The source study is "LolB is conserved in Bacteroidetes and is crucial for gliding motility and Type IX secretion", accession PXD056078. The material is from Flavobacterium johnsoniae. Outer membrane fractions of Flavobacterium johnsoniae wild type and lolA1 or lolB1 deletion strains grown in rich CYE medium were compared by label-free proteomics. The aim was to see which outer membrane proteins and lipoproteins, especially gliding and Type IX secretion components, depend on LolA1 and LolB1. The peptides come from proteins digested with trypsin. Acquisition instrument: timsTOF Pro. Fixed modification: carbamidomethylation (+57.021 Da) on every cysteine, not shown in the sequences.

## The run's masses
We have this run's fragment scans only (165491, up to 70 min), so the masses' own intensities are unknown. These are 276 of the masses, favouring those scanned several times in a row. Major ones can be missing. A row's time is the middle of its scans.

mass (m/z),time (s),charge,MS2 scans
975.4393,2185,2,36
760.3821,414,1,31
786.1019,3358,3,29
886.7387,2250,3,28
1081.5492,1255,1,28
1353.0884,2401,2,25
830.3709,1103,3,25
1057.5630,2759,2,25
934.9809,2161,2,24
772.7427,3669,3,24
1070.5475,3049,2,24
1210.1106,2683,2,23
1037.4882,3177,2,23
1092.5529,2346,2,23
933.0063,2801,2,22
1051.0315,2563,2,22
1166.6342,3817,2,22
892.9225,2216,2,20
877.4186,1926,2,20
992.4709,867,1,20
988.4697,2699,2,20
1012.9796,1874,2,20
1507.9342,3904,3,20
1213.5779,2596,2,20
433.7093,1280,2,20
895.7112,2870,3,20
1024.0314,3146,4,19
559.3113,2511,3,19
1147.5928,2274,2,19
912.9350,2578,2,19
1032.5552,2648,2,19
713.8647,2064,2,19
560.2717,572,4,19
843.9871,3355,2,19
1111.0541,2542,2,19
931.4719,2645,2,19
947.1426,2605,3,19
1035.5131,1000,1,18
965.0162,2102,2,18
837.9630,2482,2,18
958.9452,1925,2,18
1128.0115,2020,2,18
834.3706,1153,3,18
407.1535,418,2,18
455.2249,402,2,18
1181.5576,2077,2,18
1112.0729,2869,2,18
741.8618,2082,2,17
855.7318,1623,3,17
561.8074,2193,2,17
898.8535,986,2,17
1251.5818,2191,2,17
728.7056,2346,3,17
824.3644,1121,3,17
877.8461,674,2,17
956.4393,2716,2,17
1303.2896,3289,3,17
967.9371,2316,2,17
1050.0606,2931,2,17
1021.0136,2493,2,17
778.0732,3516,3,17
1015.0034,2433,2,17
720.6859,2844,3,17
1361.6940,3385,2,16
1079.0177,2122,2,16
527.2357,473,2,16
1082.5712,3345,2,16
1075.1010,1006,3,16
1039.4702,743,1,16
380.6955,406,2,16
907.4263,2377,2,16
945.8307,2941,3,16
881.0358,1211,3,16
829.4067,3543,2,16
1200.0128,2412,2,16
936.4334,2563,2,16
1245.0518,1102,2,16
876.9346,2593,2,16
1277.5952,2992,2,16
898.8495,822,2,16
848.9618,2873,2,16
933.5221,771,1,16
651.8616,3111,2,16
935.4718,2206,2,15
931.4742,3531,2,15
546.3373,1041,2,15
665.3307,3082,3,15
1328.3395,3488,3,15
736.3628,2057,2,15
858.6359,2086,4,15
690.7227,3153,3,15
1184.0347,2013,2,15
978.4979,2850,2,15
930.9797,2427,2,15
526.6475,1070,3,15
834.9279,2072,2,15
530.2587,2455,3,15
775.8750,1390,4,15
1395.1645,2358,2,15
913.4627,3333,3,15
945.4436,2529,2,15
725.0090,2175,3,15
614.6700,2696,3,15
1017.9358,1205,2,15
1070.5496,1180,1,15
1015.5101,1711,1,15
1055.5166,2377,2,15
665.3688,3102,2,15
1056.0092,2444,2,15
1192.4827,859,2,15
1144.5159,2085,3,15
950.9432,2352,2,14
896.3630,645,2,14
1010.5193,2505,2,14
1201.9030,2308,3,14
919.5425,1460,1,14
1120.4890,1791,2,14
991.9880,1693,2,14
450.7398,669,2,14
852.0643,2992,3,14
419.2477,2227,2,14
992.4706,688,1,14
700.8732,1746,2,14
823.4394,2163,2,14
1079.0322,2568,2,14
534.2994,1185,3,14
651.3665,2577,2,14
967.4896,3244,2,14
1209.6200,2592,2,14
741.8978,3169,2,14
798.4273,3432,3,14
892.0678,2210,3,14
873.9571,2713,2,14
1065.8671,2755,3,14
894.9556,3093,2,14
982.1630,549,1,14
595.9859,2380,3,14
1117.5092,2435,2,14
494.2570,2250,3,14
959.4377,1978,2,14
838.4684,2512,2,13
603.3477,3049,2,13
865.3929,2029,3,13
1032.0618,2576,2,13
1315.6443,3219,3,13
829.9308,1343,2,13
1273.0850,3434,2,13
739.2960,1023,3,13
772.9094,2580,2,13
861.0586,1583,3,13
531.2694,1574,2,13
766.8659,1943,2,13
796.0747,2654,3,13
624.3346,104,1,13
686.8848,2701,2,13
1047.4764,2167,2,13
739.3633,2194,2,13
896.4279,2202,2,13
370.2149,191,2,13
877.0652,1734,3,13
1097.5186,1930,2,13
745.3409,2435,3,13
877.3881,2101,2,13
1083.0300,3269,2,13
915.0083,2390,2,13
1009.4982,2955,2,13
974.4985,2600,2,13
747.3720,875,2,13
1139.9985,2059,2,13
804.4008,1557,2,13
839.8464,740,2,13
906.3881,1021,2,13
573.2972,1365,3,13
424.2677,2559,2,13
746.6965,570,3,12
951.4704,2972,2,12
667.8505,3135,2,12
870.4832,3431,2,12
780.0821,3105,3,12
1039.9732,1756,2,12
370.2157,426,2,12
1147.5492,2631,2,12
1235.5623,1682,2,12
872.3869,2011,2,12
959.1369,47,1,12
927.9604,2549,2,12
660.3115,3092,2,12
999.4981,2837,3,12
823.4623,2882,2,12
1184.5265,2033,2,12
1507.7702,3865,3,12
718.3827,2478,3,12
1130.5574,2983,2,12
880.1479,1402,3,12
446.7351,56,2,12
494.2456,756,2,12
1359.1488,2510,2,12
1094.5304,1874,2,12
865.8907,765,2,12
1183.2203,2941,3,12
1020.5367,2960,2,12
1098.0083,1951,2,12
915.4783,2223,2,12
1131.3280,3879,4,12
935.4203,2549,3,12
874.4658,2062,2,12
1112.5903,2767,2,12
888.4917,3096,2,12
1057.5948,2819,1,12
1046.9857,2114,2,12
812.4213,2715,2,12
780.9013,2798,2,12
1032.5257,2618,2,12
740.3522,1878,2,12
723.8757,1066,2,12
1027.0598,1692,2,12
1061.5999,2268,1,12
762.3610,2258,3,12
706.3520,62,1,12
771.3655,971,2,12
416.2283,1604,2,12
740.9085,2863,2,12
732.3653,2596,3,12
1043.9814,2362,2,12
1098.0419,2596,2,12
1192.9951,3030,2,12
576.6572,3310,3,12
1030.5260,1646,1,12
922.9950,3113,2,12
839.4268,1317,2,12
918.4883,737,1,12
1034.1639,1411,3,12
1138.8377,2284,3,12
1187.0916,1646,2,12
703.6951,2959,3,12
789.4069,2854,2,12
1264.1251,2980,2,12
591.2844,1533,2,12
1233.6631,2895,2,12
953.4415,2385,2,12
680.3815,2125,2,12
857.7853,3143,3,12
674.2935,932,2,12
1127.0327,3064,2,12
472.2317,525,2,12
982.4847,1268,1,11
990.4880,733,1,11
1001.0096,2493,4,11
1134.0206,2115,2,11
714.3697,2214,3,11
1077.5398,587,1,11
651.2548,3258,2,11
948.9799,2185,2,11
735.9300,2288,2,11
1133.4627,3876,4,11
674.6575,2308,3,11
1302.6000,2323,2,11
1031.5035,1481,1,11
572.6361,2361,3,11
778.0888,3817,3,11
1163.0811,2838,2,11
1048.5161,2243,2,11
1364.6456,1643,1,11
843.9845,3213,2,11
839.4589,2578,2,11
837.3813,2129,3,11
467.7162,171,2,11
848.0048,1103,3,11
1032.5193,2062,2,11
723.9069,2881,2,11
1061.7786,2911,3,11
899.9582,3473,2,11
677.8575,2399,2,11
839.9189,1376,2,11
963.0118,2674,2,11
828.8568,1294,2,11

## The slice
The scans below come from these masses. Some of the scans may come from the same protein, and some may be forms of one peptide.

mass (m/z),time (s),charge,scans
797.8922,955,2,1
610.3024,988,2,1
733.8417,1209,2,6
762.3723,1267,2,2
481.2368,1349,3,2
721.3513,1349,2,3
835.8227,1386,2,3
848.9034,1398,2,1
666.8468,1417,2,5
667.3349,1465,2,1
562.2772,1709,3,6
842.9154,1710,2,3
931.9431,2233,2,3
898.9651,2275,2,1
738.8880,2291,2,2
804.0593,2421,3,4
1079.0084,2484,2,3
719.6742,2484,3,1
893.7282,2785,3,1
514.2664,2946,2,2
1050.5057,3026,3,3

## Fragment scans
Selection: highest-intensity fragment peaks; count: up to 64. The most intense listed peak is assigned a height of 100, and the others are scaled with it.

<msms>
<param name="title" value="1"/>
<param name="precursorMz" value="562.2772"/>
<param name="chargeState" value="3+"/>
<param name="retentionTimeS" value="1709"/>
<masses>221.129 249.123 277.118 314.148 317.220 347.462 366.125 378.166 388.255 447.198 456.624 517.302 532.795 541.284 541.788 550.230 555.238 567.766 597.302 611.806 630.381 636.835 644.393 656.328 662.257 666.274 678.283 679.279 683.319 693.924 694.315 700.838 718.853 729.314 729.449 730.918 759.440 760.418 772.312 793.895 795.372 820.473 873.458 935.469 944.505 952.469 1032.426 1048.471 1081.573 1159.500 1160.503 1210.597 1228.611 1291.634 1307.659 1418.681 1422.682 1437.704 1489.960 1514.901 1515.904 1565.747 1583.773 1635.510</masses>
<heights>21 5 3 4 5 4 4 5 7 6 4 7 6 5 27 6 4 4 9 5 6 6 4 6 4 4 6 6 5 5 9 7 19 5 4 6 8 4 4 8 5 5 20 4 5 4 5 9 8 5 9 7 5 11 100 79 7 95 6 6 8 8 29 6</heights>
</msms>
Shortlist:
  TFEPEHADQLEAGIK - 99%
Labelled peaks:
317.22 → y3+
388.26 → y4+
517.30 → y5+
630.38 → y6+
873.46 → y8+
944.51 → y9+
1081.57 → y10+
541.28 → y10++
1210.60 → y11+
1307.66 → y12+
718.85 → y13++
1583.77 → y14+
249.12 → b2+
378.17 → b3+
1418.68 → y13-H2O+
1565.75 → y14-H2O+
221.13 → a2+
277.12 → FE internal
678.28 → PEHADQ internal

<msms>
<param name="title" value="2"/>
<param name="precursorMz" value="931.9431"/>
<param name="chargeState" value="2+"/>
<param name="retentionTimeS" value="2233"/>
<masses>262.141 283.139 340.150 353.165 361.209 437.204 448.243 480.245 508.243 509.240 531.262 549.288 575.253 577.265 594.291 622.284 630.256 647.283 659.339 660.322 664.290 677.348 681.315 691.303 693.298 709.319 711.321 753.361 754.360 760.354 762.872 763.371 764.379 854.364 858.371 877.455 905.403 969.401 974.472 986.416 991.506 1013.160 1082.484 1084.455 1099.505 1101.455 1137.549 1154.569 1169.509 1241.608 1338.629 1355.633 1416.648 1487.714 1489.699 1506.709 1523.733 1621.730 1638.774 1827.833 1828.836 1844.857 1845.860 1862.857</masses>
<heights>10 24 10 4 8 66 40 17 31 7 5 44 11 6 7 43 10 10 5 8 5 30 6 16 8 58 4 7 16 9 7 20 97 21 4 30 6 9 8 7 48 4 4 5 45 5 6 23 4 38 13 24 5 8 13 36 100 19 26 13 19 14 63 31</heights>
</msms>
Shortlist:
  [Gln->pyro-Glu]-QLDPANSYNLSQTSVDK - 99%
Labelled peaks:
262.14 → y2+
361.21 → y3+
448.24 → y4+
549.29 → y5+
677.35 → y6+
764.38 → y7+
877.46 → y8+
991.51 → y9+
1154.57 → y10+
1241.61 → y11+
1355.63 → y12+
1523.73 → y14+
1638.77 → y15+
340.15 → b3+
437.20 → b4+
508.24 → b5+
622.28 → b6+
709.32 → b7+
986.42 → b9+
1099.51 → b10+
659.34 → y6-H2O+
660.32 → y6-NH3+
974.47 → y9-NH3+
1137.55 → y10-NH3+
1338.63 → y12-NH3+
1506.71 → y14-NH3+
753.36 → y14-H2O++
1621.73 → y15-NH3+
691.30 → b7-H2O+
854.36 → b8-H2O+
969.40 → b9-NH3+
1082.48 → b10-NH3+
1169.51 → b11-NH3+
480.25 → a5+
594.29 → a6+
283.14 → PAN internal
647.28 → PANSYN internal

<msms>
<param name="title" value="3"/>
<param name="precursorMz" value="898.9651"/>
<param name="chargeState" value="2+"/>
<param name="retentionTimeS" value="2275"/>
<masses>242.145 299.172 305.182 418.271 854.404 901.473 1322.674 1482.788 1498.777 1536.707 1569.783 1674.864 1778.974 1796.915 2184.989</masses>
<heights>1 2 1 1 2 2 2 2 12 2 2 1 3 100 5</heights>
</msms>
Shortlist:
  NIAPGLVYDGSGNVIGTK with a sodium ion in place of a proton (+21.982 Da); the site is not settled - 40%
Labelled peaks:
305.18 → y3+
418.27 → y4+
1498.78 → y15+
1569.78 → y16+
299.17 → b3+
1796.92 → precursor+

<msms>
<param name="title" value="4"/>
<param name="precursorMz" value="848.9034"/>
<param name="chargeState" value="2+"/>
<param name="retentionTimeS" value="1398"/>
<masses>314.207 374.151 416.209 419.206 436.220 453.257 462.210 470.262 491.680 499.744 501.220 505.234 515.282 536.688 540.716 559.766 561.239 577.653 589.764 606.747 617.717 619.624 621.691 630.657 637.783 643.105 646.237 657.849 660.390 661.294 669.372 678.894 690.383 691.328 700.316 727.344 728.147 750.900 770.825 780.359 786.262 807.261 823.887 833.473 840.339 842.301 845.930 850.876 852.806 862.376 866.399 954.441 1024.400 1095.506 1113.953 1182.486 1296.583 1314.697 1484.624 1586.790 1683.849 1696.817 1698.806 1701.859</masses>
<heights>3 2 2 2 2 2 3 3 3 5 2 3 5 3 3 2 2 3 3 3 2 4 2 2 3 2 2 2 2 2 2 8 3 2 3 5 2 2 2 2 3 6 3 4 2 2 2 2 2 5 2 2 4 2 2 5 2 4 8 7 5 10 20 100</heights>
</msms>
Shortlist:
  LVTSNPMYSSQGGEAR - 55%
Labelled peaks:
954.44 → y9+
1296.58 → y12+
1484.62 → y14+
314.21 → b3+
515.28 → b5+

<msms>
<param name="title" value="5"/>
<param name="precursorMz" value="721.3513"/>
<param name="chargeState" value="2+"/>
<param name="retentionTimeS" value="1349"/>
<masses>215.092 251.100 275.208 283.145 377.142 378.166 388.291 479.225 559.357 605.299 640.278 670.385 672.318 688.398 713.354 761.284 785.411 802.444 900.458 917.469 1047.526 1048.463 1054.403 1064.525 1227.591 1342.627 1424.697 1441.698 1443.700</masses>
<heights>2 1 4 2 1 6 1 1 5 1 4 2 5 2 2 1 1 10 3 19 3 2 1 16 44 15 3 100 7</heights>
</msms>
Shortlist:
  VDYFDNEGNIKK - 99%
Labelled peaks:
275.21 → y2+
388.29 → y3+
559.36 → y5+
688.40 → y6+
802.44 → y7+
917.47 → y8+
1064.53 → y9+
1227.59 → y10+
1342.63 → y11+
378.17 → b3+
1054.40 → b9+
670.39 → y6-H2O+
785.41 → y7-NH3+
605.30 → y10-H2O++
1441.70 → precursor+

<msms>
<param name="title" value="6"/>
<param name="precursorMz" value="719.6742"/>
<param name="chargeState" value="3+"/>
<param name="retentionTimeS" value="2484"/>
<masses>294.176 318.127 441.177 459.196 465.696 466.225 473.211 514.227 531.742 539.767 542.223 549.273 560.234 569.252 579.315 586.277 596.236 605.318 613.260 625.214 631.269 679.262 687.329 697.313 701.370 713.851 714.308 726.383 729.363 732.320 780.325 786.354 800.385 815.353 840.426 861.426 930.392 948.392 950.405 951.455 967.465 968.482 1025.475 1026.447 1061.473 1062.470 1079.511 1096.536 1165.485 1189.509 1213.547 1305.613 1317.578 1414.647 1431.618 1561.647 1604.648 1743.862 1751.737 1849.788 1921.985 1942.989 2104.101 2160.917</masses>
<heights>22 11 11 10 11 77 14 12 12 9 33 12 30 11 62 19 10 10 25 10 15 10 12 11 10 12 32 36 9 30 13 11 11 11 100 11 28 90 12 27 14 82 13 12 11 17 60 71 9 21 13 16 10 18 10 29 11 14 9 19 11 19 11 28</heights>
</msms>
Shortlist:
  ENSQTATTDIQQNFIGDFK - 99%
Labelled peaks:
294.18 → y2+
466.23 → y4+
579.32 → y5+
726.38 → y6+
840.43 → y7+
968.48 → y8+
1096.54 → y9+
605.32 → y10++
560.23 → b5+
631.27 → b6+
732.32 → b7+
948.39 → b9+
1061.47 → b10+
1317.58 → b12+
1431.62 → b13+
951.46 → y8-NH3+
1079.51 → y9-NH3+
539.77 → y9-H2O++
441.18 → b4-H2O+
542.22 → b5-H2O+
613.26 → b6-H2O+
714.31 → b7-H2O+
815.35 → b8-H2O+
930.39 → b9-H2O+

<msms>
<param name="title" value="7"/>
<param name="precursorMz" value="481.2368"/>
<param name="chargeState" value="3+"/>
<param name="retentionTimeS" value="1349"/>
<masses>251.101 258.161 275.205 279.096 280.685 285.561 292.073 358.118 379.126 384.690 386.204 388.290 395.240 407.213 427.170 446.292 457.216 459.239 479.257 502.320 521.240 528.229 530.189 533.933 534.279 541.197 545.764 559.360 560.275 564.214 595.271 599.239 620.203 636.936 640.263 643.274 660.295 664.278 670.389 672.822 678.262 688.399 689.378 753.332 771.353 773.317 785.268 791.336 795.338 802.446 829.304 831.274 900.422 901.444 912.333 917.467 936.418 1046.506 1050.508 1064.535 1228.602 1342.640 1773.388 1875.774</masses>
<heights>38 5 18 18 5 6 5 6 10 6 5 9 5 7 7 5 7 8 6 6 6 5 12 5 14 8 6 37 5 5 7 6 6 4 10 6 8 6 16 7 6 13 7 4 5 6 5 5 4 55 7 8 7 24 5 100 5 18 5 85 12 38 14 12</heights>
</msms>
Same neutral mass as scan 5, at another charge and at about the same time. Recurring here: scan 5's y2+, y3+, y5+, y6+, y7+, y8+, y9+ and y11+.
Shortlist:
  VDYFDNEGNIKK - 99%
Labelled peaks:
275.21 → y2+
388.29 → y3+
559.36 → y5+
688.40 → y6+
802.45 → y7+
917.47 → y8+
459.24 → y8++
1064.54 → y9+
1342.64 → y11+
640.26 → b5+
670.39 → y6-H2O+
1046.51 → y9-H2O+
251.10 → DY-CO internal
279.10 → DY internal
541.20 → DYFD internal

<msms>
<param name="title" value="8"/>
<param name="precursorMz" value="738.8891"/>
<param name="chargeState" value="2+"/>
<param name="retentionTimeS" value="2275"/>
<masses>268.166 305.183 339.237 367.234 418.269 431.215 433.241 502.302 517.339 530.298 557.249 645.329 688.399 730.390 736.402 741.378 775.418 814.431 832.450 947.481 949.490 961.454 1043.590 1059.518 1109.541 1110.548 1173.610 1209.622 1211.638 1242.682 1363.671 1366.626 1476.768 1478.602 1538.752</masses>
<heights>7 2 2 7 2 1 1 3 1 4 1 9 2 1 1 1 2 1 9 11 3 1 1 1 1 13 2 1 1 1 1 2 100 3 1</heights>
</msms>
Shortlist:
  PGLVYDGSGNVIGTK - 99%
Labelled peaks:
305.18 → y3+
418.27 → y4+
517.34 → y5+
688.40 → y7+
775.42 → y8+
832.45 → y9+
947.48 → y10+
1110.55 → y11+
1209.62 → y12+
268.17 → b3+
367.23 → b4+
530.30 → b5+
645.33 → b6+
1059.52 → b11+
814.43 → y9-H2O+
339.24 → a4+
502.30 → a5+
1476.77 → precursor+

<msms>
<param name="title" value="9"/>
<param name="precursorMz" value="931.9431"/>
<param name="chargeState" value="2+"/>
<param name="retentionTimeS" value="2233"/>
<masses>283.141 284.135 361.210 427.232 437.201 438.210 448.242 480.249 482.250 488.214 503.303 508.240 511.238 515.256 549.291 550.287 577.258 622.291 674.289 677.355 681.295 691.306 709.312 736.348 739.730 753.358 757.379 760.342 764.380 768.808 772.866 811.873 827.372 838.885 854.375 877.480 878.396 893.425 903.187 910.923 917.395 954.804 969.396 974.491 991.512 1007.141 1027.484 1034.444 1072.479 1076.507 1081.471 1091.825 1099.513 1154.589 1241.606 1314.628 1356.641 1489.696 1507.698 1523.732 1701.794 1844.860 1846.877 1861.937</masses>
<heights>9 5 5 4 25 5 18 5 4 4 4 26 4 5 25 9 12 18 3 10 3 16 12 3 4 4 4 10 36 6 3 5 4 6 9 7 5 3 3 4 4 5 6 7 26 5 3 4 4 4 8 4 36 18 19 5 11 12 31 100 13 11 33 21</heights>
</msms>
Same precursor as scan 2 and at about the same time. The peaks in common include that scan's y4+, y5+, y6+, y7+, y9+, y10+, y11+ and y14+.
Shortlist:
  [Gln->pyro-Glu]-QLDPANSYNLSQTSVDK - 99%
Labelled peaks:
361.21 → y3+
448.24 → y4+
549.29 → y5+
677.36 → y6+
764.38 → y7+
877.48 → y8+
991.51 → y9+
1154.59 → y10+
1241.61 → y11+
1523.73 → y14+
437.20 → b4+
508.24 → b5+
622.29 → b6+
709.31 → b7+
1099.51 → b10+
1314.63 → b12+
974.49 → y9-NH3+
753.36 → y14-H2O++
691.31 → b7-H2O+
854.38 → b8-H2O+
969.40 → b9-NH3+
480.25 → a5+
283.14 → PAN internal

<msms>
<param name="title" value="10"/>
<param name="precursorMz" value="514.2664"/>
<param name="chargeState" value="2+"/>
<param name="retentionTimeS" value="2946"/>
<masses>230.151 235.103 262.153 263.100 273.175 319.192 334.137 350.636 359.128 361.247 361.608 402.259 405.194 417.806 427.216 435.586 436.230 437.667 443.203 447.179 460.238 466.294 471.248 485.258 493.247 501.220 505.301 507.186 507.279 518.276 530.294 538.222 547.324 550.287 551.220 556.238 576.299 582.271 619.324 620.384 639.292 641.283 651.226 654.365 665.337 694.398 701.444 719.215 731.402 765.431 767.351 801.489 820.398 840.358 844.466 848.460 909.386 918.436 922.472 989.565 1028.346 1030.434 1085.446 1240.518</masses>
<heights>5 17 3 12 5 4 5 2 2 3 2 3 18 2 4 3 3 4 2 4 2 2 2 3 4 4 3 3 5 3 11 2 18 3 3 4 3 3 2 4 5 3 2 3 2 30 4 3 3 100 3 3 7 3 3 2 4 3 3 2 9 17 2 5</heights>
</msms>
Shortlist:
  DFAFWITK - 99%
Labelled peaks:
361.25 → y3+
547.32 → y4+
694.40 → y5+
765.43 → y6+
263.10 → b2+
334.14 → b3+
230.15 → y2-H2O+
530.29 → y4-NH3+
405.19 → AFW internal
518.28 → AFWI internal

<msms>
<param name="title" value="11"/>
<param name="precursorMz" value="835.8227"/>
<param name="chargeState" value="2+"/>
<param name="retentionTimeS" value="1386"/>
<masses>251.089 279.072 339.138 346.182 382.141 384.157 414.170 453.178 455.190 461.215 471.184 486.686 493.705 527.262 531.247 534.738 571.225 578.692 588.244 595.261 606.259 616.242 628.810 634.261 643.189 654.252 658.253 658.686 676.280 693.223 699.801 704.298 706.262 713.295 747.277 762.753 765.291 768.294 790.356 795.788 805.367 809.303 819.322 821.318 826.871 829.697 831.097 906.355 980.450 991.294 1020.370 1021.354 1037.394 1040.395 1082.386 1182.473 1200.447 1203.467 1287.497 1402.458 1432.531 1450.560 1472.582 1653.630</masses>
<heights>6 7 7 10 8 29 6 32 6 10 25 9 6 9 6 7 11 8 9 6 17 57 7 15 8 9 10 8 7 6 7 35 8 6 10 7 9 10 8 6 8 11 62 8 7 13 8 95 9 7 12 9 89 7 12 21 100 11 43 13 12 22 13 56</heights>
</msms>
Shortlist:
  GYYSYMSDNEDGNR - 99%
Labelled peaks:
346.18 → y3+
461.22 → y4+
704.30 → y6+
819.32 → y7+
906.36 → y8+
1037.39 → y9+
1200.45 → y10+
1287.50 → y11+
1450.56 → y12+
384.16 → b3+
471.18 → b4+
634.26 → b5+
765.29 → b6+
1020.37 → y9-NH3+
1432.53 → y12-H2O+
453.18 → b4-H2O+
616.24 → b5-H2O+
747.28 → b6-H2O+
606.26 → a5+
382.14 → SYM internal

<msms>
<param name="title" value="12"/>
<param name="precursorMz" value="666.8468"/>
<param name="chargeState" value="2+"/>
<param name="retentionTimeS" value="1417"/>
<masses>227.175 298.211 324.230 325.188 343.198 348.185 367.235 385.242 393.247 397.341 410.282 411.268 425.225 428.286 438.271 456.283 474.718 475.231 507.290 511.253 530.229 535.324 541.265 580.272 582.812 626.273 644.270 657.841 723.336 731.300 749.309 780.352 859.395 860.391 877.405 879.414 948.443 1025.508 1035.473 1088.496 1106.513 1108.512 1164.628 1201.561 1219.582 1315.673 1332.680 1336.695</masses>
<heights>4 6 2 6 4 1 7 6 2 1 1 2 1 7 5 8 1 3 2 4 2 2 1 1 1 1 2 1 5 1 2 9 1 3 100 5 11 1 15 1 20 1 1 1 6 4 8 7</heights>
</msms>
Shortlist:
  LLASAPGPDYNSK - 99%
Labelled peaks:
348.19 → y3+
511.25 → y4+
626.27 → y5+
723.34 → y6+
780.35 → y7+
877.41 → y8+
948.44 → y9+
474.72 → y9++
1035.47 → y10+
1106.51 → y11+
1219.58 → y12+
227.18 → b2+
298.21 → b3+
385.24 → b4+
456.28 → b5+
859.40 → y8-H2O+
860.39 → y8-NH3+
1088.50 → y11-H2O+
1201.56 → y12-H2O+
367.24 → b4-H2O+
438.27 → b5-H2O+
535.32 → b6-H2O+
428.29 → a5+
657.84 → precursor-H2O++
1332.68 → precursor+
343.20 → LASA internal
644.27 → PGPDYN internal

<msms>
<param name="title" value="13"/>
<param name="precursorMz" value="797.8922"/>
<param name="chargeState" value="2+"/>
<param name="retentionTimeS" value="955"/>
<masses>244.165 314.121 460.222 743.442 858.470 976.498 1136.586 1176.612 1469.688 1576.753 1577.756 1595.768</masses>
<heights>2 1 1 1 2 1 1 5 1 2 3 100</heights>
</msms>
Shortlist:
  KDTDNYNQTALSPK - 60%
Labelled peaks:
244.17 → y2+
858.47 → y8+

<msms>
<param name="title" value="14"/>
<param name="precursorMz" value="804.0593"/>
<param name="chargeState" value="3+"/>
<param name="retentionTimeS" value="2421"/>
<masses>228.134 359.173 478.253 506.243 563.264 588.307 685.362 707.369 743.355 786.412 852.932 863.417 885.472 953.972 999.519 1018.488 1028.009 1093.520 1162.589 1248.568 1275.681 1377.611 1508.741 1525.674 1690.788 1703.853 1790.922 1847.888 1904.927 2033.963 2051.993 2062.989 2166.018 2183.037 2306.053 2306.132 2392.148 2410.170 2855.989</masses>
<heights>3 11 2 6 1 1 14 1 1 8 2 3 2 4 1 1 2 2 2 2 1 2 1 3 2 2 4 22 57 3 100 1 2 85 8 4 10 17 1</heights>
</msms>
Shortlist:
  NLMFGGSGYAHLYNVTPQGEVR - 99%
Labelled peaks:
588.31 → y5+
685.36 → y6+
786.41 → y7+
885.47 → y8+
999.52 → y9+
1162.59 → y10+
1275.68 → y11+
1703.85 → y15+
1847.89 → y17+
1904.93 → y18+
2051.99 → y19+
2183.04 → y20+
228.13 → b2+
359.17 → b3+
506.24 → b4+
563.26 → b5+
1248.57 → b12+
1525.67 → b14+
863.42 → b16++
2033.96 → y19-H2O+
2166.02 → y20-NH3+
2410.17 → precursor+

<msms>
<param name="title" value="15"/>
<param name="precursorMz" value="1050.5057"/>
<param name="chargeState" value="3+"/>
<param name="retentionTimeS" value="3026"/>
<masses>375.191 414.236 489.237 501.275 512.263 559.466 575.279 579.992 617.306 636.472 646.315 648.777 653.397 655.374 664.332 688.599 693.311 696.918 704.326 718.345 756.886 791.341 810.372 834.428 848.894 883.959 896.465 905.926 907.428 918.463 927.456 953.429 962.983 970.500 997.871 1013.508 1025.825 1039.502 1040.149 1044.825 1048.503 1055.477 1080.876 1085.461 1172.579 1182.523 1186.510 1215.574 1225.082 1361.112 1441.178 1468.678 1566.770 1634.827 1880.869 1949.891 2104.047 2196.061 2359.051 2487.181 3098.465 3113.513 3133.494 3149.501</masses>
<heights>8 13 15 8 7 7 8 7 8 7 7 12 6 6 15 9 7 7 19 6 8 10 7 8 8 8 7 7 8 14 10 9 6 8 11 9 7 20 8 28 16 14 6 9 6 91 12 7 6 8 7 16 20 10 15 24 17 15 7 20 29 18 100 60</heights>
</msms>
Shortlist:
  VTAAASYYDINVANLVTSNPMYSSQGGEAR - 90%
Labelled peaks:
489.24 → y5+
617.31 → y6+
704.33 → y7+
1085.46 → y10+
1182.52 → y11+
648.78 → y12++
848.89 → y16++
905.93 → y17++
414.24 → b5+
501.28 → b6+
664.33 → b7+
1566.77 → b15+
2196.06 → b21+
1039.50 → y20-NH3++
646.32 → b7-H2O+
1044.83 → precursor-NH3+++

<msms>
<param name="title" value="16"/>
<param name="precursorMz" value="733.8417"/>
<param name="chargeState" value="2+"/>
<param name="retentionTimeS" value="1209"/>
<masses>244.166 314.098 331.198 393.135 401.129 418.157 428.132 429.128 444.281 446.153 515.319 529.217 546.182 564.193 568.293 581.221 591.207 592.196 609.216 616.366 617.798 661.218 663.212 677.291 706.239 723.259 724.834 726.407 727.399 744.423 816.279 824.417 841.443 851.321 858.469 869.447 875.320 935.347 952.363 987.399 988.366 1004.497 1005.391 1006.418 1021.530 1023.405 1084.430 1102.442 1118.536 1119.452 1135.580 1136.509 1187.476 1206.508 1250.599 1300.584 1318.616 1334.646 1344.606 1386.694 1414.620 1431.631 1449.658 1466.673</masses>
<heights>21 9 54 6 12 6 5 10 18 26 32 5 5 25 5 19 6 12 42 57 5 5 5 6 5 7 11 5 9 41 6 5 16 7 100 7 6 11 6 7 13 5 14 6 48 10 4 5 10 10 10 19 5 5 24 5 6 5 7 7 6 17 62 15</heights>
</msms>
Shortlist:
  DTDNYNQTALSPK - 99%
Labelled peaks:
244.17 → y2+
331.20 → y3+
444.28 → y4+
515.32 → y5+
616.37 → y6+
744.42 → y7+
858.47 → y8+
1021.53 → y9+
1135.58 → y10+
568.29 → y10++
1250.60 → y11+
446.15 → b4+
609.22 → b5+
723.26 → b6+
851.32 → b7+
952.36 → b8+
1023.41 → b9+
726.41 → y7-H2O+
727.40 → y7-NH3+
841.44 → y8-NH3+
1004.50 → y9-NH3+
1118.54 → y10-NH3+
314.10 → b3-H2O+
429.13 → b4-NH3+
591.21 → b5-H2O+
592.20 → b5-NH3+
706.24 → b6-NH3+
935.35 → b8-NH3+
1005.39 → b9-H2O+
1119.45 → b10-NH3+
1206.51 → b11-NH3+
418.16 → a4+
581.22 → a5+
724.83 → precursor-H2O++
1466.67 → precursor+

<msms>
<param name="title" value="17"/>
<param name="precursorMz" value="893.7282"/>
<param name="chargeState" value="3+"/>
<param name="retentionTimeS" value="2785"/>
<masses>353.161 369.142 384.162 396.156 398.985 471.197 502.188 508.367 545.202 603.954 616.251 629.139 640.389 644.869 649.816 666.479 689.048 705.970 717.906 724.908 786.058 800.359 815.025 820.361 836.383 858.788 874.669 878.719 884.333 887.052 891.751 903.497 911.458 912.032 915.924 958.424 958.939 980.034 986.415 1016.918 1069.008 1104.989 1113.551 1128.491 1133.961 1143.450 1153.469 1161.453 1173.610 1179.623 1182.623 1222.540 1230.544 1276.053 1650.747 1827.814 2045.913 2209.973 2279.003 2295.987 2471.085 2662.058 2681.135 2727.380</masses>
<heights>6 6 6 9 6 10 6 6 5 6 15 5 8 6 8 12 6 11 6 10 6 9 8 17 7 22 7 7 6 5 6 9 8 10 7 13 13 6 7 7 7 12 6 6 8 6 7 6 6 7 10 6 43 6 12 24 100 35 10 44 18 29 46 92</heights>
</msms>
Against scan 11, the neutral mass is about 1008.53 Da heavier. Recurring here: that scan's b3+. Shifted by that mass: that scan's y9+ to 2045.91 (y17+ here), y11+ to 2295.99 (y19+ here).
Shortlist:
  GYYSYMSDNEDGNRDFAFWITK - 60%
Labelled peaks:
1827.81 → y15+
2045.91 → y17+
1104.99 → y18++
2295.99 → y19+
820.36 → y20+++
384.16 → b3+
884.33 → b15++
2279.00 → y19-NH3+
616.25 → b5-H2O+

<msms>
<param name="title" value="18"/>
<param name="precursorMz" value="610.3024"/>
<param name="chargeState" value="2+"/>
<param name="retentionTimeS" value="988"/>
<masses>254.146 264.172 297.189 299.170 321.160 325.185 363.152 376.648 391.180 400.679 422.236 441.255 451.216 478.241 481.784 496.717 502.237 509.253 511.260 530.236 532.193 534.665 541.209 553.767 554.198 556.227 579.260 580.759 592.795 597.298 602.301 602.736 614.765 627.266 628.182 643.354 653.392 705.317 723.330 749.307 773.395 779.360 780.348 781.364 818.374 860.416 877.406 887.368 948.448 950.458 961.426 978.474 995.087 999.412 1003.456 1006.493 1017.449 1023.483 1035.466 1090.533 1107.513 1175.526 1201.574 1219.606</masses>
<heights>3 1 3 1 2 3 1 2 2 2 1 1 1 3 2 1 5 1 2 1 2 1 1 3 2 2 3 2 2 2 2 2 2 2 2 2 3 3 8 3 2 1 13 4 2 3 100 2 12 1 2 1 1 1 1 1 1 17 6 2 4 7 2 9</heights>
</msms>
Against scan 12, the neutral mass is about 113.09 Da lighter. Recurring here: that scan's y4+, y6+, y7+, y8+, y9+ and y10+.
Shortlist:
  LASAPGPDYNSK - 99%
Labelled peaks:
511.26 → y4+
723.33 → y6+
780.35 → y7+
877.41 → y8+
948.45 → y9+
1035.47 → y10+
553.77 → y11++
705.32 → y6-H2O+
1017.45 → y10-H2O+
254.15 → b3-H2O+
325.19 → b4-H2O+
422.24 → b5-H2O+

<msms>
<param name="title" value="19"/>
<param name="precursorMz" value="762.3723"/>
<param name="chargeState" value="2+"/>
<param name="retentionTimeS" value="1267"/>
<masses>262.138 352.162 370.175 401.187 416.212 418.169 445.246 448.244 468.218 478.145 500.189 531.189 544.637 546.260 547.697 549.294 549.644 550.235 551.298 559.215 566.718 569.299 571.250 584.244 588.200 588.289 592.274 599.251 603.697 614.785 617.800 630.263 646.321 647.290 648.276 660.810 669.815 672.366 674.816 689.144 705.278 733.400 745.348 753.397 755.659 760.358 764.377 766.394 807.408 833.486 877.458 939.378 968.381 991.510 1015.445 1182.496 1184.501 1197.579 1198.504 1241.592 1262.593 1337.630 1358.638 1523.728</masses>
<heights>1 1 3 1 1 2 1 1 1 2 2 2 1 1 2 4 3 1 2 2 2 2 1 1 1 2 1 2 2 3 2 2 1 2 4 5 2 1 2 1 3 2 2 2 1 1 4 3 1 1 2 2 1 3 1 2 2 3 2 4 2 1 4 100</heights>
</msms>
Against scan 2, the neutral mass is about 339.14 Da lighter. Recurring here: scan 2's y2+, y4+, y5+, y7+, y8+, y9+ and y11+. Moved by the same mass: that scan's b7+ to 370.18 (b4+ here), b9+ to 647.29 (b6+ here), b10+ to 760.36 (b7+ here).
Shortlist:
  PANSYNLSQTSVDK - 99%
Labelled peaks:
262.14 → y2+
448.24 → y4+
549.29 → y5+
764.38 → y7+
877.46 → y8+
991.51 → y9+
1241.59 → y11+
370.18 → b4+
647.29 → b6+
760.36 → b7+
1262.59 → b12+
1337.63 → y12-H2O+
669.82 → y12-NH3++
352.16 → b4-H2O+
630.26 → b6-NH3+
1523.73 → precursor+

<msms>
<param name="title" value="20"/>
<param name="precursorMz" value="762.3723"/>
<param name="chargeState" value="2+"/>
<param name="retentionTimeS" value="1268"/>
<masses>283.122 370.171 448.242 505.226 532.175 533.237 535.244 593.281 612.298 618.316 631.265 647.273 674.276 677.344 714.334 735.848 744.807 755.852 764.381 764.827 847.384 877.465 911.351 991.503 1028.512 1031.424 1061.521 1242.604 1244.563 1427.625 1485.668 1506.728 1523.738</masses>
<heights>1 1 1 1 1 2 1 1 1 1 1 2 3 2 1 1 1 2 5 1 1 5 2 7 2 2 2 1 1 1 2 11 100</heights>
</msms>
The same precursor as scan 19 and at about the same time. Shared peaks include that scan's b4+, y4+, y7+, y8+ and y9+.
Shortlist:
  PANSYNLSQTSVDK - 90%
Labelled peaks:
448.24 → y4+
677.34 → y6+
764.38 → y7+
877.47 → y8+
991.50 → y9+
370.17 → b4+
533.24 → b5+
647.27 → b6+
847.38 → b8+
612.30 → y11-H2O++
1523.74 → precursor+

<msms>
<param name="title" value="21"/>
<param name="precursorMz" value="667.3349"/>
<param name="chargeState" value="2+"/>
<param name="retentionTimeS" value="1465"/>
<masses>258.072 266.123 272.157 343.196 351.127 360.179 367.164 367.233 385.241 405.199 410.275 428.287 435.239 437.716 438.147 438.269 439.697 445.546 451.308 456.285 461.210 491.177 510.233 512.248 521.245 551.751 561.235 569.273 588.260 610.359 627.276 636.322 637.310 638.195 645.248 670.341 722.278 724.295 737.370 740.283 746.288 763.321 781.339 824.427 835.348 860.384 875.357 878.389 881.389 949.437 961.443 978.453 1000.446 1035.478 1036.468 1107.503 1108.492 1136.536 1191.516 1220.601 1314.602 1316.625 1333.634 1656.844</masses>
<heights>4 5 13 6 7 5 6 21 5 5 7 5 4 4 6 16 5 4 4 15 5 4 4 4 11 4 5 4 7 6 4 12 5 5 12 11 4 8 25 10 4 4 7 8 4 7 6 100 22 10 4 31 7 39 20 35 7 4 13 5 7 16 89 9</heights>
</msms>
Compared with scan 12, this peptide measures about 0.98 Da heavier. Recurring here: scan 12's b4+ and b5+. Moved by the same mass: that scan's y7+ to 781.34, y8+ to 878.39, y9+ to 949.44, y10+ to 1036.47, y11+ to 1107.50.
Shortlist:
  LLASAPGPDYN[Deamidated]SK - 90%
Labelled peaks:
512.25 → y4+
627.28 → y5+
781.34 → y7+
878.39 → y8+
439.70 → y8++
949.44 → y9+
1036.47 → y10+
1107.50 → y11+
1220.60 → y12+
385.24 → b4+
456.29 → b5+
610.36 → b7+
763.32 → y7-H2O+
860.38 → y8-H2O+
367.23 → b4-H2O+
438.27 → b5-H2O+
428.29 → a5+
367.16 → PGPD internal
491.18 → PDYN[Deamidated] internal

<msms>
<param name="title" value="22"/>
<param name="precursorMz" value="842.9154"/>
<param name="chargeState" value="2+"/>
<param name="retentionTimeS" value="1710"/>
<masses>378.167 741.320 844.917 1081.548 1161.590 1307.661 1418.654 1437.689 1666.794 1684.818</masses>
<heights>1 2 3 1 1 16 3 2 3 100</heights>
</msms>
Shortlist:
  TFEPEHADQLEAGIK - 60%
Labelled peaks:
1081.55 → y10+
1307.66 → y12+
378.17 → b3+
741.32 → b6+
1684.82 → precursor+

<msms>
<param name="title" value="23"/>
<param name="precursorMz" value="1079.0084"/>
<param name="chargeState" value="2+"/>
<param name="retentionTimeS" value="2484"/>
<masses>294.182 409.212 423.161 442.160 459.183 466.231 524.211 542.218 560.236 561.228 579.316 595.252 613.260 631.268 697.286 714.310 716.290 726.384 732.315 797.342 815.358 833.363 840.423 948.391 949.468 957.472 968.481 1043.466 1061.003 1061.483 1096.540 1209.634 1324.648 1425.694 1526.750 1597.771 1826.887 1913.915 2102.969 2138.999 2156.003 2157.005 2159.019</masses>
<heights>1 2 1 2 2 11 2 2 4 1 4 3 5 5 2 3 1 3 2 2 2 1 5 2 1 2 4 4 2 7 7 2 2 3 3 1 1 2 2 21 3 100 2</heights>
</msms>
The same neutral mass as scan 6, in a different charge state and at about the same time. The peaks in common include scan 6's b10+, y2+, y4+, y5+, y6+, y7+, y8+ and y9+.
Shortlist:
  ENSQTATTDIQQNFIGDFK - 99%
Labelled peaks:
294.18 → y2+
409.21 → y3+
466.23 → y4+
579.32 → y5+
726.38 → y6+
840.42 → y7+
968.48 → y8+
1096.54 → y9+
1209.63 → y10+
1324.65 → y11+
1425.69 → y12+
1526.75 → y13+
1597.77 → y14+
1826.89 → y16+
1913.92 → y17+
957.47 → y17++
459.18 → b4+
560.24 → b5+
631.27 → b6+
732.32 → b7+
833.36 → b8+
948.39 → b9+
1061.48 → b10+
442.16 → b4-NH3+
542.22 → b5-H2O+
613.26 → b6-H2O+
714.31 → b7-H2O+
815.36 → b8-H2O+
1043.47 → b10-H2O+
2157.01 → precursor+

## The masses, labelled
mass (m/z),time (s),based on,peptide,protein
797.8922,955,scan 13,KDTDNYNQTALSPK (uncertain),"TonB-dependent siderophore receptor (A5FHK9), if the peptide is right"
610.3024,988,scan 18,LASAPGPDYNSK,TonB-dependent siderophore receptor (A5FHK9)
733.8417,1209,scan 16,DTDNYNQTALSPK,TonB-dependent siderophore receptor (A5FHK9)
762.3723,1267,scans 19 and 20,PANSYNLSQTSVDK,TonB-dependent siderophore receptor (A5FHK9)
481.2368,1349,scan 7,VDYFDNEGNIKK,TonB-dependent siderophore receptor (A5FHK9)
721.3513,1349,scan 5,VDYFDNEGNIKK,TonB-dependent siderophore receptor (A5FHK9)
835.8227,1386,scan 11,GYYSYMSDNEDGNR,TonB-dependent siderophore receptor (A5FHK9)
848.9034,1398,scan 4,LVTSNPMYSSQGGEAR (uncertain),"TonB-dependent siderophore receptor (A5FHK9), if the peptide is right"
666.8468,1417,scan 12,LLASAPGPDYNSK,TonB-dependent siderophore receptor (A5FHK9)
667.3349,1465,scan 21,LLASAPGPDYN[Deamidated]SK,TonB-dependent siderophore receptor (A5FHK9)
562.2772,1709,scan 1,TFEPEHADQLEAGIK,TonB-dependent siderophore receptor (A5FHK9)
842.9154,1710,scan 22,TFEPEHADQLEAGIK (uncertain),"TonB-dependent siderophore receptor (A5FHK9), if the peptide is right"
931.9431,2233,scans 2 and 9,[Gln->pyro-Glu]-QLDPANSYNLSQTSVDK,TonB-dependent siderophore receptor (A5FHK9)
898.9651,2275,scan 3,"NIAPGLVYDGSGNVIGTK, carrying a sodium ion in place of a proton (+21.982 Da) at an undetermined site (only a guess)","TonB-dependent siderophore receptor (A5FHK9), if the peptide is right"
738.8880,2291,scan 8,PGLVYDGSGNVIGTK,TonB-dependent siderophore receptor (A5FHK9)
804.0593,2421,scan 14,NLMFGGSGYAHLYNVTPQGEVR,TonB-dependent siderophore receptor (A5FHK9)
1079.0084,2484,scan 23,ENSQTATTDIQQNFIGDFK,TonB-dependent siderophore receptor (A5FHK9)
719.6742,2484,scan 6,ENSQTATTDIQQNFIGDFK,TonB-dependent siderophore receptor (A5FHK9)
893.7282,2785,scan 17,GYYSYMSDNEDGNRDFAFWITK (uncertain),"TonB-dependent siderophore receptor (A5FHK9), if the peptide is right"
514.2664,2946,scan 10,DFAFWITK,TonB-dependent siderophore receptor (A5FHK9)
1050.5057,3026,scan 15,VTAAASYYDINVANLVTSNPMYSSQGGEAR,TonB-dependent siderophore receptor (A5FHK9)

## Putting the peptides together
- Scans 1, 2, 5, 6, 7, 8, 9, 10, 11, 12, 14, 15, 16, 18, 19, 20, 21 and 23: 13 peptides of TonB-dependent siderophore receptor (Fjoh_2282, A5FHK9). These scans cover residues 407-447, 465-516, 542-566, 593-622 and 630-659 of its 809 residues. Scans 3, 4, 13, 17 and 22 may belong here too.